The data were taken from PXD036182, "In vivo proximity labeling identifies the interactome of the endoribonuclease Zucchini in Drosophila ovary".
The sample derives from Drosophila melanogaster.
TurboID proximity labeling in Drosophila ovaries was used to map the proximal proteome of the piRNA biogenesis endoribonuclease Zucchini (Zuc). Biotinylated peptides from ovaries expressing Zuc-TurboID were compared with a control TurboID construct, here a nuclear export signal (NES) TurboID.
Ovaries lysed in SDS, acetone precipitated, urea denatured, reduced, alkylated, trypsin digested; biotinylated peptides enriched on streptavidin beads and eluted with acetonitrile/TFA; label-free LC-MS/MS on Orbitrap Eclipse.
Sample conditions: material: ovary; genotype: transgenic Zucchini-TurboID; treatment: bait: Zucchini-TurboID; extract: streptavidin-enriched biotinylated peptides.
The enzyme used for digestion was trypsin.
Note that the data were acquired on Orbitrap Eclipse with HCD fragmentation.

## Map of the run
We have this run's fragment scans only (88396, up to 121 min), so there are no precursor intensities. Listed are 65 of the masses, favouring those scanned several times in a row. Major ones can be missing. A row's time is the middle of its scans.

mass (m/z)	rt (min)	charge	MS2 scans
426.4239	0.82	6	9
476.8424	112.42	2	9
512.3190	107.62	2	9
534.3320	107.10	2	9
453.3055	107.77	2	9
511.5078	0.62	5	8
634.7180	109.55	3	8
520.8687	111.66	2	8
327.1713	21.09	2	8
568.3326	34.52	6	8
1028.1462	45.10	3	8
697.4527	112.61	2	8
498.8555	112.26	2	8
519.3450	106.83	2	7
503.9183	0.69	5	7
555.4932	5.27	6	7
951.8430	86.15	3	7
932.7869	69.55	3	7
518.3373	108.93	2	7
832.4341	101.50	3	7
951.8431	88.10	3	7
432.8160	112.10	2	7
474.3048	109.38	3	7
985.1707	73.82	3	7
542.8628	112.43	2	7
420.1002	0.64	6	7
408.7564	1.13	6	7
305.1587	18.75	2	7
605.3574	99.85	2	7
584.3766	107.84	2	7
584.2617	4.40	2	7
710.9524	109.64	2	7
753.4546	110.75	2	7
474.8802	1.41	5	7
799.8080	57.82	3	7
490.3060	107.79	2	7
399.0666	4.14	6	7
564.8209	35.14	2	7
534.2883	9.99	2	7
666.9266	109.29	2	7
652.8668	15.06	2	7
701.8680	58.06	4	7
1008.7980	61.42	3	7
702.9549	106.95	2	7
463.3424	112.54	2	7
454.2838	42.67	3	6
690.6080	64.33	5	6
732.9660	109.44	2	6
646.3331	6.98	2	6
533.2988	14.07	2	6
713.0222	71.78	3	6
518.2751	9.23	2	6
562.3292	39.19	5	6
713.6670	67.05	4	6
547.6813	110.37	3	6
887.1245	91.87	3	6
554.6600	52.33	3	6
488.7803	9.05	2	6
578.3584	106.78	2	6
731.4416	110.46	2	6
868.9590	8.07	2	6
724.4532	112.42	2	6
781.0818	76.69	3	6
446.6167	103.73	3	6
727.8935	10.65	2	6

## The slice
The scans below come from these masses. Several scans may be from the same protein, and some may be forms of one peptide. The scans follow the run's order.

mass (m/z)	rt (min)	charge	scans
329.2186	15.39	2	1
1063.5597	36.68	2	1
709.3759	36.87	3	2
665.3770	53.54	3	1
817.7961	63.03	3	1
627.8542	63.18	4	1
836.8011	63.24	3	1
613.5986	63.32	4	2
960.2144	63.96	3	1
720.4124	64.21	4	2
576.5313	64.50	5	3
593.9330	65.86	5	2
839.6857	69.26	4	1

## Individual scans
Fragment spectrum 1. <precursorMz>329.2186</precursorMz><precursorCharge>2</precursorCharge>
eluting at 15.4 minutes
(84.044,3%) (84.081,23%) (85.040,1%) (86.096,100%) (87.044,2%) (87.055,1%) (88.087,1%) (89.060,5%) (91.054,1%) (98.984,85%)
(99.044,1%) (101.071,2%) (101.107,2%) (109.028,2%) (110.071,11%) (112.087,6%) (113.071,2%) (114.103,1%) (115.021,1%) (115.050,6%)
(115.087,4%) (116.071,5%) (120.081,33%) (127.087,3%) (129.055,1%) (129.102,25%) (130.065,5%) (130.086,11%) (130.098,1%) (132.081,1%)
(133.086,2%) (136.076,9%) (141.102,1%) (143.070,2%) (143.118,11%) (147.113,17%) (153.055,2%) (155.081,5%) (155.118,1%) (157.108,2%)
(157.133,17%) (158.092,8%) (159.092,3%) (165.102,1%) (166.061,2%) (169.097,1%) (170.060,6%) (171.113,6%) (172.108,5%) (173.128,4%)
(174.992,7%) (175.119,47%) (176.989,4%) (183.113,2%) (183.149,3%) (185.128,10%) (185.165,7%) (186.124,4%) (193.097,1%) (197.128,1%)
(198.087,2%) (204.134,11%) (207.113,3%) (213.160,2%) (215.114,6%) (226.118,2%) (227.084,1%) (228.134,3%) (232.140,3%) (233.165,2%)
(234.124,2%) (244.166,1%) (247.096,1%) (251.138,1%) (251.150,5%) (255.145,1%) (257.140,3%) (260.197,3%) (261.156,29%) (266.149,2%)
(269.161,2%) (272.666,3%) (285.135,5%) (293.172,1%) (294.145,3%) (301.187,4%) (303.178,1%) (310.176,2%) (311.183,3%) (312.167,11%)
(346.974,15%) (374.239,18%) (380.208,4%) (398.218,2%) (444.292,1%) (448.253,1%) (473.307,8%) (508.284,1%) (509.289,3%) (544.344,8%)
Peptide candidates:
  IALVGGK, 0.90
Peak assignments: 84.081 = K-NH3 immonium; 86.096 = L/I immonium; 101.107 = K immonium; 129.102 = y1-H2O; 130.086 = y1-NH3; 147.113 = y1; 157.133 = a2; 185.128 = b2; 186.124 = y2-H2O; 204.134 = y2; 261.156 = y3; 473.307 = y5; 544.344 = y6

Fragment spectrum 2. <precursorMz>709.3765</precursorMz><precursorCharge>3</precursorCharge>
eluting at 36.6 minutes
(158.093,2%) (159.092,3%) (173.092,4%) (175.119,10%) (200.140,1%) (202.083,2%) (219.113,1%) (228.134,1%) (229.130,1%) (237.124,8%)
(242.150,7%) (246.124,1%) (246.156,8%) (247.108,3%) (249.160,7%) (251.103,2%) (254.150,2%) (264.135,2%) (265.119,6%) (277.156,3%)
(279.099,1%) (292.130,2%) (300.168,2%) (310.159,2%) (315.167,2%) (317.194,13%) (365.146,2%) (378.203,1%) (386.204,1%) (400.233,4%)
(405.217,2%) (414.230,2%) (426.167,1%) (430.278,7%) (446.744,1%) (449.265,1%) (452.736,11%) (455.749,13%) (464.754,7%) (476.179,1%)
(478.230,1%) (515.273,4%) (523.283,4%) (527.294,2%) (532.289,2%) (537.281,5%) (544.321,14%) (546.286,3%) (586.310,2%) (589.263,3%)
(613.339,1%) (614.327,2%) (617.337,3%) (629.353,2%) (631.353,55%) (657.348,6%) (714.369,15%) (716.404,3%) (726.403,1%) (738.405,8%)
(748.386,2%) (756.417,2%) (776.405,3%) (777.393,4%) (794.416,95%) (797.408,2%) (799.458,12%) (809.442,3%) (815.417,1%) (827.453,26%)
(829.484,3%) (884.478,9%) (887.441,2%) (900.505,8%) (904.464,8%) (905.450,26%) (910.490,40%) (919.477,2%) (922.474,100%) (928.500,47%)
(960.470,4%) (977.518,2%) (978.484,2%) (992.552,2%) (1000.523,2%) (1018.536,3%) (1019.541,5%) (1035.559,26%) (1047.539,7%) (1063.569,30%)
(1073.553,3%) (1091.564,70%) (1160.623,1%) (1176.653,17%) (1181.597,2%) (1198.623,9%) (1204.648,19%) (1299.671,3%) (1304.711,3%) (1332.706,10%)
Peptide candidates:
  TAWRAAGITYIQYSNIAAR, 0.99
Peak assignments: 158.093 = y1-NH3; 159.092 = W immonium; 173.092 = b2; 175.119 = y1; 200.140 = NI-CO internal; 202.083 = SN internal; 228.134 = NI internal; 229.130 = y2-NH3; 237.124 = TY-CO internal; 242.150 = IQ internal; 246.156 = y2; 247.108 = TY-H2O internal; 249.160 = YI-CO internal; 251.103 = YS internal; 264.135 = QY-CO internal; 265.119 = TY internal; 277.156 = YI internal; 292.130 = QY internal; 300.168 = y3-NH3; 315.167 = SNI internal; 317.194 = y3; 365.146 = YSN internal; 378.203 = ITY internal; 386.204 = SNIA internal; 414.230 = b8++; 430.278 = y4; 452.736 = y8-H2O++; 455.749 = b9-H2O++; 464.754 = b9++; 478.230 = YSNI internal; 515.273 = b4; 527.294 = y5-NH3; 537.281 = b10-H2O++; 544.321 = y5; 546.286 = b10++; 586.310 = b5; 613.339 = y6-H2O; 614.327 = y6-NH3; 629.353 = a6; 631.353 = y6; 657.348 = b6; 714.369 = b7; 748.386 = b13++; 776.405 = y7-H2O; 777.393 = y7-NH3; 794.416 = y7; 799.458 = a8; 809.442 = b8-H2O; 827.453 = b8; 884.478 = y16++; 900.505 = a9; 904.464 = y8-H2O; 910.490 = b9-H2O; 922.474 = y8; 928.500 = b9; 977.518 = y17++; 1018.536 = y9-NH3; 1035.559 = y9; 1063.569 = precursor++; 1073.553 = b10-H2O; 1091.564 = b10; 1176.653 = a11; 1181.597 = y10-NH3; 1198.623 = y10; 1204.648 = b11; 1299.671 = y11; 1304.711 = a12; 1332.706 = b12

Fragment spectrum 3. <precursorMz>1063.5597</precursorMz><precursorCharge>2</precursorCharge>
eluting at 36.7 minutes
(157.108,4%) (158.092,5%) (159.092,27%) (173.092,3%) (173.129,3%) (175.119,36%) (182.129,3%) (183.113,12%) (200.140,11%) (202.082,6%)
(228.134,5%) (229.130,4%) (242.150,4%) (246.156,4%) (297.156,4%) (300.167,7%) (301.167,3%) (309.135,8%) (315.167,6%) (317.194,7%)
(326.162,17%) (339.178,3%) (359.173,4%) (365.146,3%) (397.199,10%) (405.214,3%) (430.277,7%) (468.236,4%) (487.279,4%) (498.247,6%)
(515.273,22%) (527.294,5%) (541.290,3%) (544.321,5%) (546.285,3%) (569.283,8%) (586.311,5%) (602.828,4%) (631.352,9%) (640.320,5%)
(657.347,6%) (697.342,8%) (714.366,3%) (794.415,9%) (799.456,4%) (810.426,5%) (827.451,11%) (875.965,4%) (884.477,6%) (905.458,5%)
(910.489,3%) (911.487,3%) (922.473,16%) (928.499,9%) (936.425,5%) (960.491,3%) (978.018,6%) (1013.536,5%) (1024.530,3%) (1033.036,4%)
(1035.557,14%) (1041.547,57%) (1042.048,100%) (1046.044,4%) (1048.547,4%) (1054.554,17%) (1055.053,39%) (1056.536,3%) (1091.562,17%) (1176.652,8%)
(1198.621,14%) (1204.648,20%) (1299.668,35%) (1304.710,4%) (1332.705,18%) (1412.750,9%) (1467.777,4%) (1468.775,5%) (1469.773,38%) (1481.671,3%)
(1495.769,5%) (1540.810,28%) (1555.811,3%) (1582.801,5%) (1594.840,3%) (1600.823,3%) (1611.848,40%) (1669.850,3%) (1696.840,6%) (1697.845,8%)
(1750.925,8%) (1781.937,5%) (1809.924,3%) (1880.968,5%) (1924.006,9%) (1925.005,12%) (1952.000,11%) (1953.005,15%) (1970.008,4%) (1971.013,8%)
The same neutral mass as scan 2, at another charge and at about the same time. Recurring here: scan 2's y5, y6, y7, y8, y9, y10, y11 and y16++.
Peptide candidates:
  TAWRAAGITYIQYSNIAAR, 0.99
Peak assignments: 157.108 = y1-H2O; 158.092 = y1-NH3; 159.092 = W immonium; 173.092 = b2; 175.119 = y1; 200.140 = NI-CO internal; 202.082 = SN internal; 228.134 = NI internal; 229.130 = y2-NH3; 242.150 = IQ internal; 246.156 = y2; 297.156 = SNI-H2O internal; 300.167 = y3-NH3; 315.167 = SNI internal; 317.194 = y3; 359.173 = b3; 365.146 = YSN internal; 405.214 = YIQ internal; 430.277 = y4; 487.279 = a4; 498.247 = b4-NH3; 515.273 = b4; 527.294 = y5-NH3; 544.321 = y5; 546.285 = b10++; 569.283 = b5-NH3; 586.311 = b5; 602.828 = b11++; 631.352 = y6; 640.320 = b6-NH3; 657.347 = b6; 697.342 = b7-NH3; 714.366 = b7; 794.415 = y7; 799.456 = a8; 810.426 = b8-NH3; 827.451 = b8; 875.965 = y16-NH3++; 884.477 = y16++; 905.458 = b16++; 910.489 = b9-H2O; 911.487 = b9-H2O isotope; 922.473 = y8; 928.499 = b9; 1035.557 = y9; 1054.554 = precursor-H2O++; 1055.053 = precursor-NH3++; 1091.562 = b10; 1176.652 = a11; 1198.621 = y10; 1204.648 = b11; 1299.668 = y11; 1304.710 = a12; 1332.705 = b12; 1412.750 = y12; 1467.777 = a13; 1468.775 = a13 isotope; 1469.773 = y13; 1495.769 = b13; 1540.810 = y14; 1582.801 = b14; 1611.848 = y15; 1696.840 = b15; 1697.845 = b15 isotope; 1750.925 = y16-NH3; 1781.937 = a16; 1809.924 = b16; 1880.968 = b17; 1924.006 = a18; 1925.005 = a18 isotope; 1952.000 = b18; 1953.005 = b18 isotope

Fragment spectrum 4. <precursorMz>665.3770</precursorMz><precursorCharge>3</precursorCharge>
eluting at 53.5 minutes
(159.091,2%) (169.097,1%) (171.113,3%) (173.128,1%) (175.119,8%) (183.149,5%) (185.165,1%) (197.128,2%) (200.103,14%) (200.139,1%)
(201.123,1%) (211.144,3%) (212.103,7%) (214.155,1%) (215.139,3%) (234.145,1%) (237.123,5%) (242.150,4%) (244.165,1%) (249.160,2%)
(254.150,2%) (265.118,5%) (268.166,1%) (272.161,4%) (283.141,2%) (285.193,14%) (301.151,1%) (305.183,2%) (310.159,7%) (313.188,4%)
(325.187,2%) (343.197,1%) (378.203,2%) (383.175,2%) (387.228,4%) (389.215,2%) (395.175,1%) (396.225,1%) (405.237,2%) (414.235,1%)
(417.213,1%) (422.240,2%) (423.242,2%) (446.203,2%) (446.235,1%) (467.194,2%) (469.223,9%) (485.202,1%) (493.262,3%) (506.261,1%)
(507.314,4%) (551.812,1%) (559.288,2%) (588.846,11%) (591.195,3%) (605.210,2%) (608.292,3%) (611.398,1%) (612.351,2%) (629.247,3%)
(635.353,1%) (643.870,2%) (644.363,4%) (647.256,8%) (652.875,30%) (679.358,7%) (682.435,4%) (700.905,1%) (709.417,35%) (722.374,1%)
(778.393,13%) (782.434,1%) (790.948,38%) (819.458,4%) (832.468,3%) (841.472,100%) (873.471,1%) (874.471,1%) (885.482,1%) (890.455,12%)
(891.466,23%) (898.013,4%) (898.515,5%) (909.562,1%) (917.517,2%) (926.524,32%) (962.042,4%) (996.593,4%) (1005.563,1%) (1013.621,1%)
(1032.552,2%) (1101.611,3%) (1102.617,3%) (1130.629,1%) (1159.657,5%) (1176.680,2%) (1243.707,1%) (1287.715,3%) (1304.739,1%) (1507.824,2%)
Peptide candidates:
  AAGITYIQYSNIAARILR, 0.99
Peak assignments: 171.113 = GI internal; 175.119 = y1; 197.128 = IT-H2O internal; 200.103 = b3; 214.155 = IQ-CO internal; 215.139 = IT internal; 237.123 = TY-CO internal; 242.150 = IQ internal; 254.150 = GIT-H2O internal; 265.118 = TY internal; 272.161 = GIT internal; 285.193 = a4; 313.188 = b4; 343.197 = AGIT internal; 378.203 = ITY internal; 396.225 = b5-H2O; 414.235 = b5; 506.261 = TYIQ internal; 507.314 = y9++; 559.288 = b6-H2O; 588.846 = y10++; 611.398 = y5-NH3; 643.870 = y11-H2O++; 644.363 = y11-NH3++; 652.875 = y11++; 682.435 = y6-NH3; 700.905 = y12-NH3++; 709.417 = y12++; 782.434 = y13-NH3++; 790.948 = y13++; 832.468 = y14-H2O++; 841.472 = y14++; 898.013 = y15++; 898.515 = y15++ isotope; 909.562 = y8-NH3; 917.517 = y16-H2O++; 926.524 = y16++; 962.042 = y17++; 996.593 = y9-NH3; 1013.621 = y9; 1159.657 = y10-NH3; 1176.680 = y10; 1287.715 = y11-NH3; 1304.739 = y11

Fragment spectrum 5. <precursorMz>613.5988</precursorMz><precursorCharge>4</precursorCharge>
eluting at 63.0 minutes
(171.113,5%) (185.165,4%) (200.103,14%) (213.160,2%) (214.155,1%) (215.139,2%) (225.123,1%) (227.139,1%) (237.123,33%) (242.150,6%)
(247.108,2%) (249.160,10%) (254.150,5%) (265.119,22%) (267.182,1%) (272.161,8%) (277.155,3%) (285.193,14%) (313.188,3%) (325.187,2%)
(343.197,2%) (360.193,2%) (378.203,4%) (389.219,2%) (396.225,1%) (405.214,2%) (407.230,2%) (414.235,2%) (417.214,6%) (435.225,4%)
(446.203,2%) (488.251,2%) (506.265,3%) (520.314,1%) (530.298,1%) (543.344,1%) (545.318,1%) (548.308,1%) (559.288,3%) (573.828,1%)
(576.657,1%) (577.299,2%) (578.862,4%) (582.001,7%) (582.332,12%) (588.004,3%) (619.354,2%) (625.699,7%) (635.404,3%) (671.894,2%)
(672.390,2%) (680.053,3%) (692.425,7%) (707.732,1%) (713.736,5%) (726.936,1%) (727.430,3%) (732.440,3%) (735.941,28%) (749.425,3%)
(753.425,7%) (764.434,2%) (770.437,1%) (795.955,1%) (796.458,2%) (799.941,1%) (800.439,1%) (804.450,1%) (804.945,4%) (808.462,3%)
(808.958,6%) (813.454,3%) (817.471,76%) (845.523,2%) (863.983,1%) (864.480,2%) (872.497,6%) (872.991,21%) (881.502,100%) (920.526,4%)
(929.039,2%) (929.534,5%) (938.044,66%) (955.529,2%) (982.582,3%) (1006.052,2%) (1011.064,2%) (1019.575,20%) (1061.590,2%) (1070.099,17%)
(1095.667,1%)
Relative to scan 4, the neutral mass is about 457.26 Da heavier. Recurring here: that scan's b3, b4 and b5. Moved by the same mass, divided by the ion's charge: scan 4's y9++ to 735.941 (y13++ here), y10++ to 817.471 (y14++ here), y11++ to 881.502 (y15++ here), y12++ to 938.044 (y16++ here), y13++ to 1019.575 (y17++ here).
Peptide candidates:
  AAGITYIQYSNIAARILRESLK, 0.99
Peak assignments: 171.113 = GI internal; 200.103 = b3; 214.155 = IQ-CO internal; 215.139 = IT internal; 237.123 = TY-CO internal; 242.150 = IQ internal; 247.108 = TY-H2O internal; 249.160 = y6+++; 254.150 = GIT-H2O internal; 265.119 = TY internal; 272.161 = GIT internal; 277.155 = YI internal; 285.193 = a4; 313.188 = b4; 343.197 = AGIT internal; 360.193 = ITY-H2O internal; 378.203 = ITY internal; 396.225 = b5-H2O; 405.214 = YIQ internal; 414.235 = b5; 435.225 = GITY internal; 506.265 = TYIQ internal; 543.344 = y9++; 545.318 = y14+++; 559.288 = b6-H2O; 577.299 = b6; 578.862 = y10++; 588.004 = y15+++; 625.699 = y16+++; 635.404 = y11++; 680.053 = y17+++; 692.425 = y12++; 713.736 = y18+++; 726.936 = y13-H2O++; 727.430 = y13-NH3++; 735.941 = y13++; 770.437 = y20+++; 808.462 = y14-H2O++; 808.958 = y14-NH3++; 817.471 = y14++; 872.497 = y15-H2O++; 872.991 = y15-NH3++; 881.502 = y15++; 929.039 = y16-H2O++; 929.534 = y16-NH3++; 938.044 = y16++; 1011.064 = y17-NH3++; 1019.575 = y17++; 1061.590 = y18-NH3++; 1070.099 = y18++
Probably mixed in: VLQSDSIIHILIAYPR, charge 3, m/z 613.36; its peaks: 213.160 = b2; 619.354 = y5; 732.440 = y6; 845.523 = y7; 982.582 = y8; 1095.667 = y9

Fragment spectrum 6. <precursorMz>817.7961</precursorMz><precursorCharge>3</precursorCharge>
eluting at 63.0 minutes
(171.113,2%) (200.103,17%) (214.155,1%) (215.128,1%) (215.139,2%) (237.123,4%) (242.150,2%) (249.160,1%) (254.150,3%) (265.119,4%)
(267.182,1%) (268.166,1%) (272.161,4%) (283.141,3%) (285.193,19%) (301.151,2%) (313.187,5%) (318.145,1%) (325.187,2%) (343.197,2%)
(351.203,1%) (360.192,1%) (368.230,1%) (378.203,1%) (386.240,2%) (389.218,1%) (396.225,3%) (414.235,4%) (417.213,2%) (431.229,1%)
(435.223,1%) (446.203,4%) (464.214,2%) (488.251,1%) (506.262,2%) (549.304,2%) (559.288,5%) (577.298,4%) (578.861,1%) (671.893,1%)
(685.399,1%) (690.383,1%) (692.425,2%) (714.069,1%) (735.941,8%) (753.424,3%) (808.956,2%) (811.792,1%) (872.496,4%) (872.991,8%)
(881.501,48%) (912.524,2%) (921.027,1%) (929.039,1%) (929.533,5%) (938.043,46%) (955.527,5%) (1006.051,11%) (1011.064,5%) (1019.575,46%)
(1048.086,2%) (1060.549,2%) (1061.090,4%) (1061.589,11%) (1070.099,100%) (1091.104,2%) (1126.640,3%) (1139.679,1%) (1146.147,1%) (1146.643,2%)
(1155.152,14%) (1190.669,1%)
Same neutral mass as scan 5, in a different charge state and at about the same time. Shared peaks include scan 5's b6, y10++, y12++, y13++, y15++, y16++, y17++ and y18++.
Peptide candidates:
  AAGITYIQYSNIAARILRESLK, 0.90
Peak assignments: 171.113 = GI internal; 200.103 = b3; 214.155 = IQ-CO internal; 215.139 = IT internal; 237.123 = TY-CO internal; 242.150 = IQ internal; 254.150 = GIT-H2O internal; 265.119 = TY internal; 272.161 = GIT internal; 285.193 = a4; 313.187 = b4; 343.197 = AGIT internal; 360.192 = ITY-H2O internal; 378.203 = ITY internal; 386.240 = a5; 396.225 = b5-H2O; 414.235 = b5; 435.223 = GITY internal; 506.262 = TYIQ internal; 549.304 = a6; 559.288 = b6-H2O; 577.298 = b6; 578.861 = y10++; 690.383 = b7; 692.425 = y12++; 735.941 = y13++; 808.956 = y14-NH3++; 811.792 = precursor-H2O+++; 872.496 = y15-H2O++; 872.991 = y15-NH3++; 881.501 = y15++; 929.039 = y16-H2O++; 929.533 = y16-NH3++; 938.043 = y16++; 1011.064 = y17-NH3++; 1019.575 = y17++; 1061.090 = y18-H2O++; 1061.589 = y18-NH3++; 1070.099 = y18++; 1126.640 = y19++; 1139.679 = y10-NH3; 1146.147 = y20-H2O++; 1146.643 = y20-NH3++; 1155.152 = y20++; 1190.669 = y21++

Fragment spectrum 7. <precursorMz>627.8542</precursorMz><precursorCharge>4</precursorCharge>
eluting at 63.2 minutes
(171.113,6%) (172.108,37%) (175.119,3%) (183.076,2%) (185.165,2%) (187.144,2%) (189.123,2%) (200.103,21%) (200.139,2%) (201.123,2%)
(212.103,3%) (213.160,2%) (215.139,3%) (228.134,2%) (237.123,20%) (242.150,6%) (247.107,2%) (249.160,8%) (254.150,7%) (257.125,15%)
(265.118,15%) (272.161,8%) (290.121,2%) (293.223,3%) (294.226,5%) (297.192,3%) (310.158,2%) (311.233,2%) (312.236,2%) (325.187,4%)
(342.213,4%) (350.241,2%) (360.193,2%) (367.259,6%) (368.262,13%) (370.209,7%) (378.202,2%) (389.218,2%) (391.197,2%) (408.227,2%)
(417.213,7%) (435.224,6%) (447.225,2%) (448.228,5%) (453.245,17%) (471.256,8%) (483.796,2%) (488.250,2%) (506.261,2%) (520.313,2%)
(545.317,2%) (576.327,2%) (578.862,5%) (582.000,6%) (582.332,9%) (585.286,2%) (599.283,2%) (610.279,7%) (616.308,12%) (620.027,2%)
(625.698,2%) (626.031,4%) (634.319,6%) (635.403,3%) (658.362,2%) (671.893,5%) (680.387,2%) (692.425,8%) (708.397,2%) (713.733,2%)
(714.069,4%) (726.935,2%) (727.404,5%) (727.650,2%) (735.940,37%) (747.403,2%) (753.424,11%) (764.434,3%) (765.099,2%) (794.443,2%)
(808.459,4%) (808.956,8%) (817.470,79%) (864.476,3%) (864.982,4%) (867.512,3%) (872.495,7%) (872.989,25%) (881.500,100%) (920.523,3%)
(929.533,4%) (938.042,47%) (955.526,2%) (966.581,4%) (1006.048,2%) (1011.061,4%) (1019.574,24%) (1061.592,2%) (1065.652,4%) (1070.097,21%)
Relative to scan 6, this peptide measures about 57.02 Da heavier. Recurring here: that scan's y10++, y12++, y13++, y15++, y16++, y17++ and y18++. Shifted by that mass: that scan's b3 to 257.125, b4 to 370.209, b5 to 471.256, b6 to 634.319, b7 to 747.403.
Peptide candidates:
  (+57.02)-AAGITYIQYSNIAARILRESLK, 0.70
  something else, 0.30
Peak assignments: 171.113 = GI internal; 172.108 = a2; 187.144 = IT-CO internal; 200.103 = b2; 200.139 = NI-CO internal; 201.123 = SL internal; 215.139 = IT internal; 228.134 = NI internal; 237.123 = TY-CO internal; 242.150 = IQ internal; 247.107 = TY-H2O internal; 249.160 = y6+++; 254.150 = GIT-H2O internal; 257.125 = b3; 265.118 = TY internal; 272.161 = GIT internal; 342.213 = a4; 360.193 = ITY-H2O internal; 370.209 = b4; 378.202 = ITY internal; 435.224 = GITY internal; 453.245 = b5-H2O; 471.256 = b5; 506.261 = TYIQ internal; 545.317 = y14+++; 578.862 = y10++; 616.308 = b6-H2O; 625.698 = y16+++; 626.031 = y16+++ isotope; 634.319 = b6; 635.403 = y11++; 692.425 = y12++; 713.733 = y18+++; 714.069 = y18+++ isotope; 726.935 = y13-H2O++; 735.940 = y13++; 747.403 = b7; 808.459 = y14-H2O++; 808.956 = y14-NH3++; 817.470 = y14++; 872.495 = y15-H2O++; 872.989 = y15-NH3++; 881.500 = y15++; 929.533 = y16-NH3++; 938.042 = y16++; 1011.061 = y17-NH3++; 1019.574 = y17++; 1061.592 = y18-NH3++; 1070.097 = y18++

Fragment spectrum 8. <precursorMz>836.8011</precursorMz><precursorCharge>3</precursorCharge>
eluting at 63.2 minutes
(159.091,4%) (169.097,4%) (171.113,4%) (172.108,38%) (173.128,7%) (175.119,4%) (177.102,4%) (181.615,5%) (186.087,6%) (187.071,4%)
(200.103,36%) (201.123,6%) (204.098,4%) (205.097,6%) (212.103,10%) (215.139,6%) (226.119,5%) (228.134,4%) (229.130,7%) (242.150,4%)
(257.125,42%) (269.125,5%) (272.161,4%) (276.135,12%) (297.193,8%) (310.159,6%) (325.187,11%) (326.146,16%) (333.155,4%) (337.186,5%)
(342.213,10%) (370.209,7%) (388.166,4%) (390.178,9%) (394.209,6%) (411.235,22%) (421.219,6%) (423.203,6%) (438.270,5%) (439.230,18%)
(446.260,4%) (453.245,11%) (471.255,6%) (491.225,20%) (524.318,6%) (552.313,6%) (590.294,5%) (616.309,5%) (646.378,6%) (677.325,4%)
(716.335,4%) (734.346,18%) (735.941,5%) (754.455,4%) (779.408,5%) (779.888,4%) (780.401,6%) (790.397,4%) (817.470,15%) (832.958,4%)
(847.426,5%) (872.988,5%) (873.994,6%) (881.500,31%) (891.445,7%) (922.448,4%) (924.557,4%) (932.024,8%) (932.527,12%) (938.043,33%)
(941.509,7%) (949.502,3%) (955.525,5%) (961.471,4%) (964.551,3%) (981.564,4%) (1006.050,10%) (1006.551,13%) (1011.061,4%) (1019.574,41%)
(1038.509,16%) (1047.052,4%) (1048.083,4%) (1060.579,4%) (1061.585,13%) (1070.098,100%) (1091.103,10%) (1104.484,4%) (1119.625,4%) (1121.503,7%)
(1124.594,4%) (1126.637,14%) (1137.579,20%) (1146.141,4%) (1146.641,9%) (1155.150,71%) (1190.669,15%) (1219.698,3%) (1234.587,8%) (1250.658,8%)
Peptide candidates:
  (+57.02)-AAGITYIQYSNIAARILRESLK, 0.40
  something else, 0.60
Peak assignments: 171.113 = GI internal; 172.108 = a2; 173.128 = SL-CO internal; 200.103 = b2; 201.123 = SL internal; 215.139 = IT internal; 228.134 = NI internal; 229.130 = a3; 242.150 = IQ internal; 257.125 = b3; 272.161 = GIT internal; 342.213 = a4; 370.209 = b4; 453.245 = b5-H2O; 471.255 = b5; 616.309 = b6-H2O; 735.941 = y13++; 817.470 = y14++; 872.988 = y15-NH3++; 881.500 = y15++; 938.043 = y16++; 1011.061 = y17-NH3++; 1019.574 = y17++; 1061.585 = y18-NH3++; 1070.098 = y18++; 1126.637 = y19++; 1146.141 = y20-H2O++; 1146.641 = y20-NH3++; 1155.150 = y20++; 1190.669 = y21++

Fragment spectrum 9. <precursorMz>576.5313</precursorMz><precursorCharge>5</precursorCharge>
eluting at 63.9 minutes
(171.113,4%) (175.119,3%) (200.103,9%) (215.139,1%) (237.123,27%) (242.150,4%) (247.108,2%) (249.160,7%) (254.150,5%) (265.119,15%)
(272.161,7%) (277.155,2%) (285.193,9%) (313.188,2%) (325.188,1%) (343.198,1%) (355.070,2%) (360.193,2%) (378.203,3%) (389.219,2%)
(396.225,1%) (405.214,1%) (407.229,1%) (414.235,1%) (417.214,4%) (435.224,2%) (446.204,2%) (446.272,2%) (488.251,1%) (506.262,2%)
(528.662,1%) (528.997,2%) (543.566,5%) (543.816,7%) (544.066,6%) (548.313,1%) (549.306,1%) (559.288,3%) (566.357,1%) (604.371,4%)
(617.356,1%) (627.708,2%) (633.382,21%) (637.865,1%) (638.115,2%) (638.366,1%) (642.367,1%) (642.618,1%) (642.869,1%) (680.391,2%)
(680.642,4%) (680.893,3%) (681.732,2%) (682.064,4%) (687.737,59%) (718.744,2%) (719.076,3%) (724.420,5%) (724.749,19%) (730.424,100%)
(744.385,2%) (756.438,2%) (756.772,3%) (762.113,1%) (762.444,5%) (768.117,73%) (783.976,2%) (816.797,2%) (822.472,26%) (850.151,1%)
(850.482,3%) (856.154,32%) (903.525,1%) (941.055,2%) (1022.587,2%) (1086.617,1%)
Relative to scan 6, this peptide measures about 427.25 Da heavier. Recurring here: scan 6's b3, b4 and b5.
Peptide candidates:
  AAGITYIQYSNIAARILRESLKTGLR, 0.99
Peak assignments: 171.113 = GI internal; 175.119 = y1; 200.103 = b3; 215.139 = IT internal; 237.123 = TY-CO internal; 242.150 = IQ internal; 247.108 = TY-H2O internal; 249.160 = YI-CO internal; 254.150 = GIT-H2O internal; 265.119 = TY internal; 272.161 = GIT internal; 277.155 = YI internal; 285.193 = a4; 313.188 = b4; 343.198 = AGIT internal; 360.193 = ITY-H2O internal; 378.203 = ITY internal; 396.225 = b5-H2O; 405.214 = YIQ internal; 414.235 = b5; 435.224 = GITY internal; 446.272 = y4; 506.262 = TYIQ internal; 528.662 = y14+++; 528.997 = y14+++ isotope; 559.288 = b6-H2O; 566.357 = y15+++; 604.371 = y16+++; 633.382 = y17+++; 687.737 = y18+++; 730.424 = y19+++; 768.117 = y20+++; 783.976 = y14-NH3++; 822.472 = y21+++; 856.154 = y22+++; 903.525 = y8; 941.055 = y17-NH3++; 1022.587 = y18-NH3++; 1086.617 = y19-NH3++

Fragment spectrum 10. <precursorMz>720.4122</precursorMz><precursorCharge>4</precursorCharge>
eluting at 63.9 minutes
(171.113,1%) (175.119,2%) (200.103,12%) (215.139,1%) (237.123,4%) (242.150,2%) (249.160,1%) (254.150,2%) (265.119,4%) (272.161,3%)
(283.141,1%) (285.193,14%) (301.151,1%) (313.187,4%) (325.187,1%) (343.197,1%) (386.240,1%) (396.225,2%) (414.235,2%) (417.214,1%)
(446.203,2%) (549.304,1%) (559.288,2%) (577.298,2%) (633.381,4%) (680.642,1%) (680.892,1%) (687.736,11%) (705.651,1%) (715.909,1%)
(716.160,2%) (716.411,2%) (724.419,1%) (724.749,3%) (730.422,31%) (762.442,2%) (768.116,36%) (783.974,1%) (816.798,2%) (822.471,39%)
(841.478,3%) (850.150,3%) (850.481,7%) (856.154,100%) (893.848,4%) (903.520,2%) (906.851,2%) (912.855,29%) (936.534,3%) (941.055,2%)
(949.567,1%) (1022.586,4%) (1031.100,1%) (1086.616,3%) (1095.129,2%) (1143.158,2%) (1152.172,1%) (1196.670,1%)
The same neutral mass as scan 9, at another charge and at about the same time. The peaks in common include scan 9's y1, y8, y17+++, y18+++, y19+++, y20+++, y21+++ and y22+++.
Peptide candidates:
  AAGITYIQYSNIAARILRESLKTGLR, 0.90
Peak assignments: 171.113 = GI internal; 175.119 = y1; 200.103 = b3; 215.139 = IT internal; 237.123 = TY-CO internal; 242.150 = IQ internal; 254.150 = GIT-H2O internal; 265.119 = TY internal; 272.161 = GIT internal; 285.193 = a4; 313.187 = b4; 343.197 = AGIT internal; 386.240 = a5; 396.225 = b5-H2O; 414.235 = b5; 549.304 = a6; 559.288 = b6-H2O; 577.298 = b6; 633.381 = y17+++; 687.736 = y18+++; 715.909 = precursor-H2O++++; 716.160 = precursor-NH3++++; 716.411 = precursor-NH3++++ isotope; 730.422 = y19+++; 768.116 = y20+++; 783.974 = y14-NH3++; 822.471 = y21+++; 856.154 = y22+++; 893.848 = y23+++; 903.520 = y8; 912.855 = y24+++; 936.534 = y25+++; 941.055 = y17-NH3++; 949.567 = y17++; 1022.586 = y18-NH3++; 1031.100 = y18++; 1086.616 = y19-NH3++; 1095.129 = y19++; 1143.158 = y20-NH3++

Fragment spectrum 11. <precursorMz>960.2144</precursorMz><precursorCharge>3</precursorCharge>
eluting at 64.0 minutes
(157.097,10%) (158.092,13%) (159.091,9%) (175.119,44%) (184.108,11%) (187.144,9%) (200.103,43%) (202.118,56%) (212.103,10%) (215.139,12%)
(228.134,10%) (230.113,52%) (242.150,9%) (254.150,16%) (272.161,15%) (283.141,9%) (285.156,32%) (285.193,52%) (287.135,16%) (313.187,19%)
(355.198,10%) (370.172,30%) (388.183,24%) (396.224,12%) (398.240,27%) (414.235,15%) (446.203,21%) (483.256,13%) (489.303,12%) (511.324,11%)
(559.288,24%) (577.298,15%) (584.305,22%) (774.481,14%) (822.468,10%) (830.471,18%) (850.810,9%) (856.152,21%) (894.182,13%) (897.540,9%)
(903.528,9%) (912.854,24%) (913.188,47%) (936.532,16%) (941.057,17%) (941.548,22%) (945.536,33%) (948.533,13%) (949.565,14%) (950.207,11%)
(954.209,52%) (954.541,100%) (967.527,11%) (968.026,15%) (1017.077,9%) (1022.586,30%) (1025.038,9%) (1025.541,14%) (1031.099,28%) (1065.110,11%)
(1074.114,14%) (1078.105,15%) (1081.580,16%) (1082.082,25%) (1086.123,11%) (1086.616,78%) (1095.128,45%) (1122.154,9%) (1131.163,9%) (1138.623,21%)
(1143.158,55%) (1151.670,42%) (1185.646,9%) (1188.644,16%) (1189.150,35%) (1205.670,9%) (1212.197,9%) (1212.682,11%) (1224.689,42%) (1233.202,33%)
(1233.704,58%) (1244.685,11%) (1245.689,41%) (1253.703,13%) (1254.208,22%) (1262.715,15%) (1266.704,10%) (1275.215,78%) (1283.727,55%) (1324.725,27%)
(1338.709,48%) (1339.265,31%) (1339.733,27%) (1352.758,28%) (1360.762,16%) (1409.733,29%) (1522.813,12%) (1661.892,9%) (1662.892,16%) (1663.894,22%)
The same neutral mass as scan 9, at another charge and at about the same time. The peaks in common include scan 9's b3, b4, b5, y1 and y8.
Peptide candidates:
  AAGITYIQYSNIAARILRESLKTGLR, 0.90
Peak assignments: 158.092 = y1-NH3; 175.119 = y1; 200.103 = b3; 242.150 = AGI internal; 254.150 = GIT-H2O internal; 272.161 = GIT internal; 285.193 = a4; 313.187 = b4; 396.224 = b5-H2O; 414.235 = b5; 559.288 = b6-H2O; 577.298 = b6; 774.481 = y7; 897.540 = y16-NH3++; 903.528 = y8; 912.854 = y24+++; 913.188 = y24+++ isotope; 936.532 = y25+++; 941.057 = y17-NH3++; 949.565 = y17++; 954.209 = precursor-H2O+++; 954.541 = precursor-NH3+++; 1022.586 = y18-NH3++; 1031.099 = y18++; 1086.123 = y19-H2O++; 1086.616 = y19-NH3++; 1095.128 = y19++; 1143.158 = y20-NH3++; 1151.670 = y20++; 1224.689 = y21-NH3++; 1233.202 = y21++; 1233.704 = y21++ isotope; 1275.215 = y22-NH3++; 1283.727 = y22++; 1352.758 = b25++

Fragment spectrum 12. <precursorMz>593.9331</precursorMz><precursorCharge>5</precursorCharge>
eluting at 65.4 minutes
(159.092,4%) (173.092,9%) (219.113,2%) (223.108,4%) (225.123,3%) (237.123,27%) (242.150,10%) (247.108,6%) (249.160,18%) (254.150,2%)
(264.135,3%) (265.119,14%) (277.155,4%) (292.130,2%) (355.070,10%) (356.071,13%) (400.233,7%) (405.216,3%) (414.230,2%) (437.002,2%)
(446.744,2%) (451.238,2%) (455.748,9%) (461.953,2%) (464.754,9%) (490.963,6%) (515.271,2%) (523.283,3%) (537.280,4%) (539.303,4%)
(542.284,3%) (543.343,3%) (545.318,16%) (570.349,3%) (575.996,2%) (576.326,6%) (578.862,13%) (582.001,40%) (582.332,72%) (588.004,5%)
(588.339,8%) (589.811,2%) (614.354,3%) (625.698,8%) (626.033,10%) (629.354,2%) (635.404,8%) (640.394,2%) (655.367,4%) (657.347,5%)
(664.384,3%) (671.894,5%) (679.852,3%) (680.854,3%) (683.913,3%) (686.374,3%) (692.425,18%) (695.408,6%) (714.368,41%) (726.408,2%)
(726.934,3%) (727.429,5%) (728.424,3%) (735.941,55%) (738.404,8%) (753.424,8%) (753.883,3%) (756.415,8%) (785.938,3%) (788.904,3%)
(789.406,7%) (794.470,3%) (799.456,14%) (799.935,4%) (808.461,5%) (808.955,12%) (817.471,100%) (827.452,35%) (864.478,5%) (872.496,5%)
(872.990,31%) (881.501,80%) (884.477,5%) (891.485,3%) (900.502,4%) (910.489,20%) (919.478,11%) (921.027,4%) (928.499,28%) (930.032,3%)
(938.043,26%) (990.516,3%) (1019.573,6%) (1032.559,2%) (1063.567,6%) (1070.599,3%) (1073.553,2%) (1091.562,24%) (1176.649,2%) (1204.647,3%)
Compared with scan 6, the neutral mass is about 514.26 Da heavier. The peaks in common include scan 6's y10++, y12++, y13++, y15++, y16++ and y17++. Moved by the same mass: that scan's b3 to 714.368 (b7 here), b4 to 827.452 (b8 here), b5 to 928.499 (b9 here), b6 to 1091.562 (b10 here), b7 to 1204.647 (b11 here).
Peptide candidates:
  TAWRAAGITYIQYSNIAARILRESLK, 0.99
Peak assignments: 159.092 = W immonium; 173.092 = b2; 237.123 = TY-CO internal; 242.150 = IQ internal; 247.108 = TY-H2O internal; 249.160 = y6+++; 264.135 = QY-CO internal; 265.119 = TY internal; 277.155 = YI internal; 292.130 = QY internal; 405.216 = YIQ internal; 414.230 = b8++; 455.748 = b9-H2O++; 461.953 = y12+++; 464.754 = b9++; 490.963 = y13+++; 515.271 = b4; 537.280 = b10-H2O++; 543.343 = y9++; 545.318 = y14+++; 570.349 = y10-NH3++; 578.862 = y10++; 588.004 = y15+++; 588.339 = y15+++ isotope; 625.698 = y16+++; 626.033 = y16+++ isotope; 629.354 = a6; 635.404 = y11++; 657.347 = b6; 683.913 = y12-NH3++; 686.374 = a7; 692.425 = y12++; 714.368 = b7; 726.934 = y13-H2O++; 727.429 = y13-NH3++; 728.424 = y6-NH3; 735.941 = y13++; 799.456 = a8; 808.461 = y14-H2O++; 808.955 = y14-NH3++; 817.471 = y14++; 827.452 = b8; 872.496 = y15-H2O++; 872.990 = y15-NH3++; 881.501 = y15++; 900.502 = a9; 910.489 = b9-H2O; 928.499 = b9; 938.043 = y16++; 1019.573 = y17++; 1063.567 = a10; 1073.553 = b10-H2O; 1091.562 = b10; 1176.649 = a11; 1204.647 = b11

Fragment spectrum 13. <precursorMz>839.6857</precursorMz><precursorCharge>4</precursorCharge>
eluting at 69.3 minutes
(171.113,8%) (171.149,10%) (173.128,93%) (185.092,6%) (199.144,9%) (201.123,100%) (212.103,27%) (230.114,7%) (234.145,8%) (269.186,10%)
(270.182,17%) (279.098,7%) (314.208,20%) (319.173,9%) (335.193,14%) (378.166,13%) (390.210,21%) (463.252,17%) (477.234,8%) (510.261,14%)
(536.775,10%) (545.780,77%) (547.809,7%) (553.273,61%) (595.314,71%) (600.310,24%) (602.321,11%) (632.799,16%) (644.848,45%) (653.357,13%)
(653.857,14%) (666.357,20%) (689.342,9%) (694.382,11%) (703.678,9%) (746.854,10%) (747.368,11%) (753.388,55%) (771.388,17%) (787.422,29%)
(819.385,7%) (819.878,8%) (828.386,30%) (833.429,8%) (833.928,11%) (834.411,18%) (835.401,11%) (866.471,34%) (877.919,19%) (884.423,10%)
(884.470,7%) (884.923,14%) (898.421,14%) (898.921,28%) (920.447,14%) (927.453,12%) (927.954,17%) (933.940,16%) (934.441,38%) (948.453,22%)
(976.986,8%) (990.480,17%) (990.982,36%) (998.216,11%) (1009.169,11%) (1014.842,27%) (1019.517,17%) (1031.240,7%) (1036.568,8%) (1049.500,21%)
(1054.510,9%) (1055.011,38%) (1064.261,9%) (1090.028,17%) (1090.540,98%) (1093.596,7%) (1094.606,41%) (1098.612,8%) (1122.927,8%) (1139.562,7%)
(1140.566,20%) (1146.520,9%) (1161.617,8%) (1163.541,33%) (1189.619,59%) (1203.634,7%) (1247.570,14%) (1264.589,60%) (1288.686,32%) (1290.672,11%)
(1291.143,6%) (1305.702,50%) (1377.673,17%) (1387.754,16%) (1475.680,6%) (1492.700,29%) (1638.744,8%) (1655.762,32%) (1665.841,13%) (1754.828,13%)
Peptide candidates:
  SLIPSYIRDSTVAVVVYDITNTNSFHQTSK, 0.99
Peak assignments: 173.128 = a2; 201.123 = b2; 234.145 = y2; 314.208 = b3; 335.193 = y3; 378.166 = VYD internal; 463.252 = y4; 477.234 = VVYD internal; 600.310 = y5; 632.799 = y11++; 689.342 = y12++; 746.854 = y13++; 819.385 = y14-H2O++; 819.878 = y14-NH3++; 828.386 = y14++; 834.411 = y7; 877.919 = y15++; 927.453 = y16++; 927.954 = y16++ isotope; 948.453 = y8; 976.986 = y17++; 1014.842 = y27+++; 1049.500 = y9; 1146.520 = y10-NH3; 1163.541 = y10; 1247.570 = y11-NH3; 1264.589 = y11; 1377.673 = y12; 1475.680 = y13-NH3; 1492.700 = y13; 1638.744 = y14-NH3; 1655.762 = y14; 1754.828 = y15
Probably mixed in: GVIINVSSTAGVIPNPLLSVYSSTK, charge 3, m/z 839.47; its peaks: 270.182 = b3; 771.388 = y7; 884.470 = y8; 1094.606 = y10; 1098.612 = b12; 1305.702 = y12

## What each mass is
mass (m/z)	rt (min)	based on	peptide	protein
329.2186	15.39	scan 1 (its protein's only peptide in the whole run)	IALVGGK	IRSp53 (rests on one peptide)
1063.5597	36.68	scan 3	TAWRAAGITYIQYSNIAAR	sun
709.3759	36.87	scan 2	TAWRAAGITYIQYSNIAAR	sun
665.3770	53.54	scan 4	AAGITYIQYSNIAARILR	sun
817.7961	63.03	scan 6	AAGITYIQYSNIAARILRESLK	sun
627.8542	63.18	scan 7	(+57.02)-AAGITYIQYSNIAARILRESLK (uncertain)	sun, if the peptide is right
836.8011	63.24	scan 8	(+57.02)-AAGITYIQYSNIAARILRESLK (only a guess)	sun, if the peptide is right
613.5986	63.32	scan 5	AAGITYIQYSNIAARILRESLK	sun
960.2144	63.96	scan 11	AAGITYIQYSNIAARILRESLKTGLR	sun
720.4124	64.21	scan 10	AAGITYIQYSNIAARILRESLKTGLR	sun
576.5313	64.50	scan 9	AAGITYIQYSNIAARILRESLKTGLR	sun
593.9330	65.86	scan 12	TAWRAAGITYIQYSNIAARILRESLK	sun
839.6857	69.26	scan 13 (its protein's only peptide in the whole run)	SLIPSYIRDSTVAVVVYDITNTNSFHQTSK	Rab6 (rests on one peptide)

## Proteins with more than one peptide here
- Scans 2, 3, 4, 5, 6, 9, 10, 11 and 12: 5 peptides of Protein stunted (sun, Q9VXN2). These scans cover residues 2-31 of its 61 residues. Scans 7 and 8 may belong here too.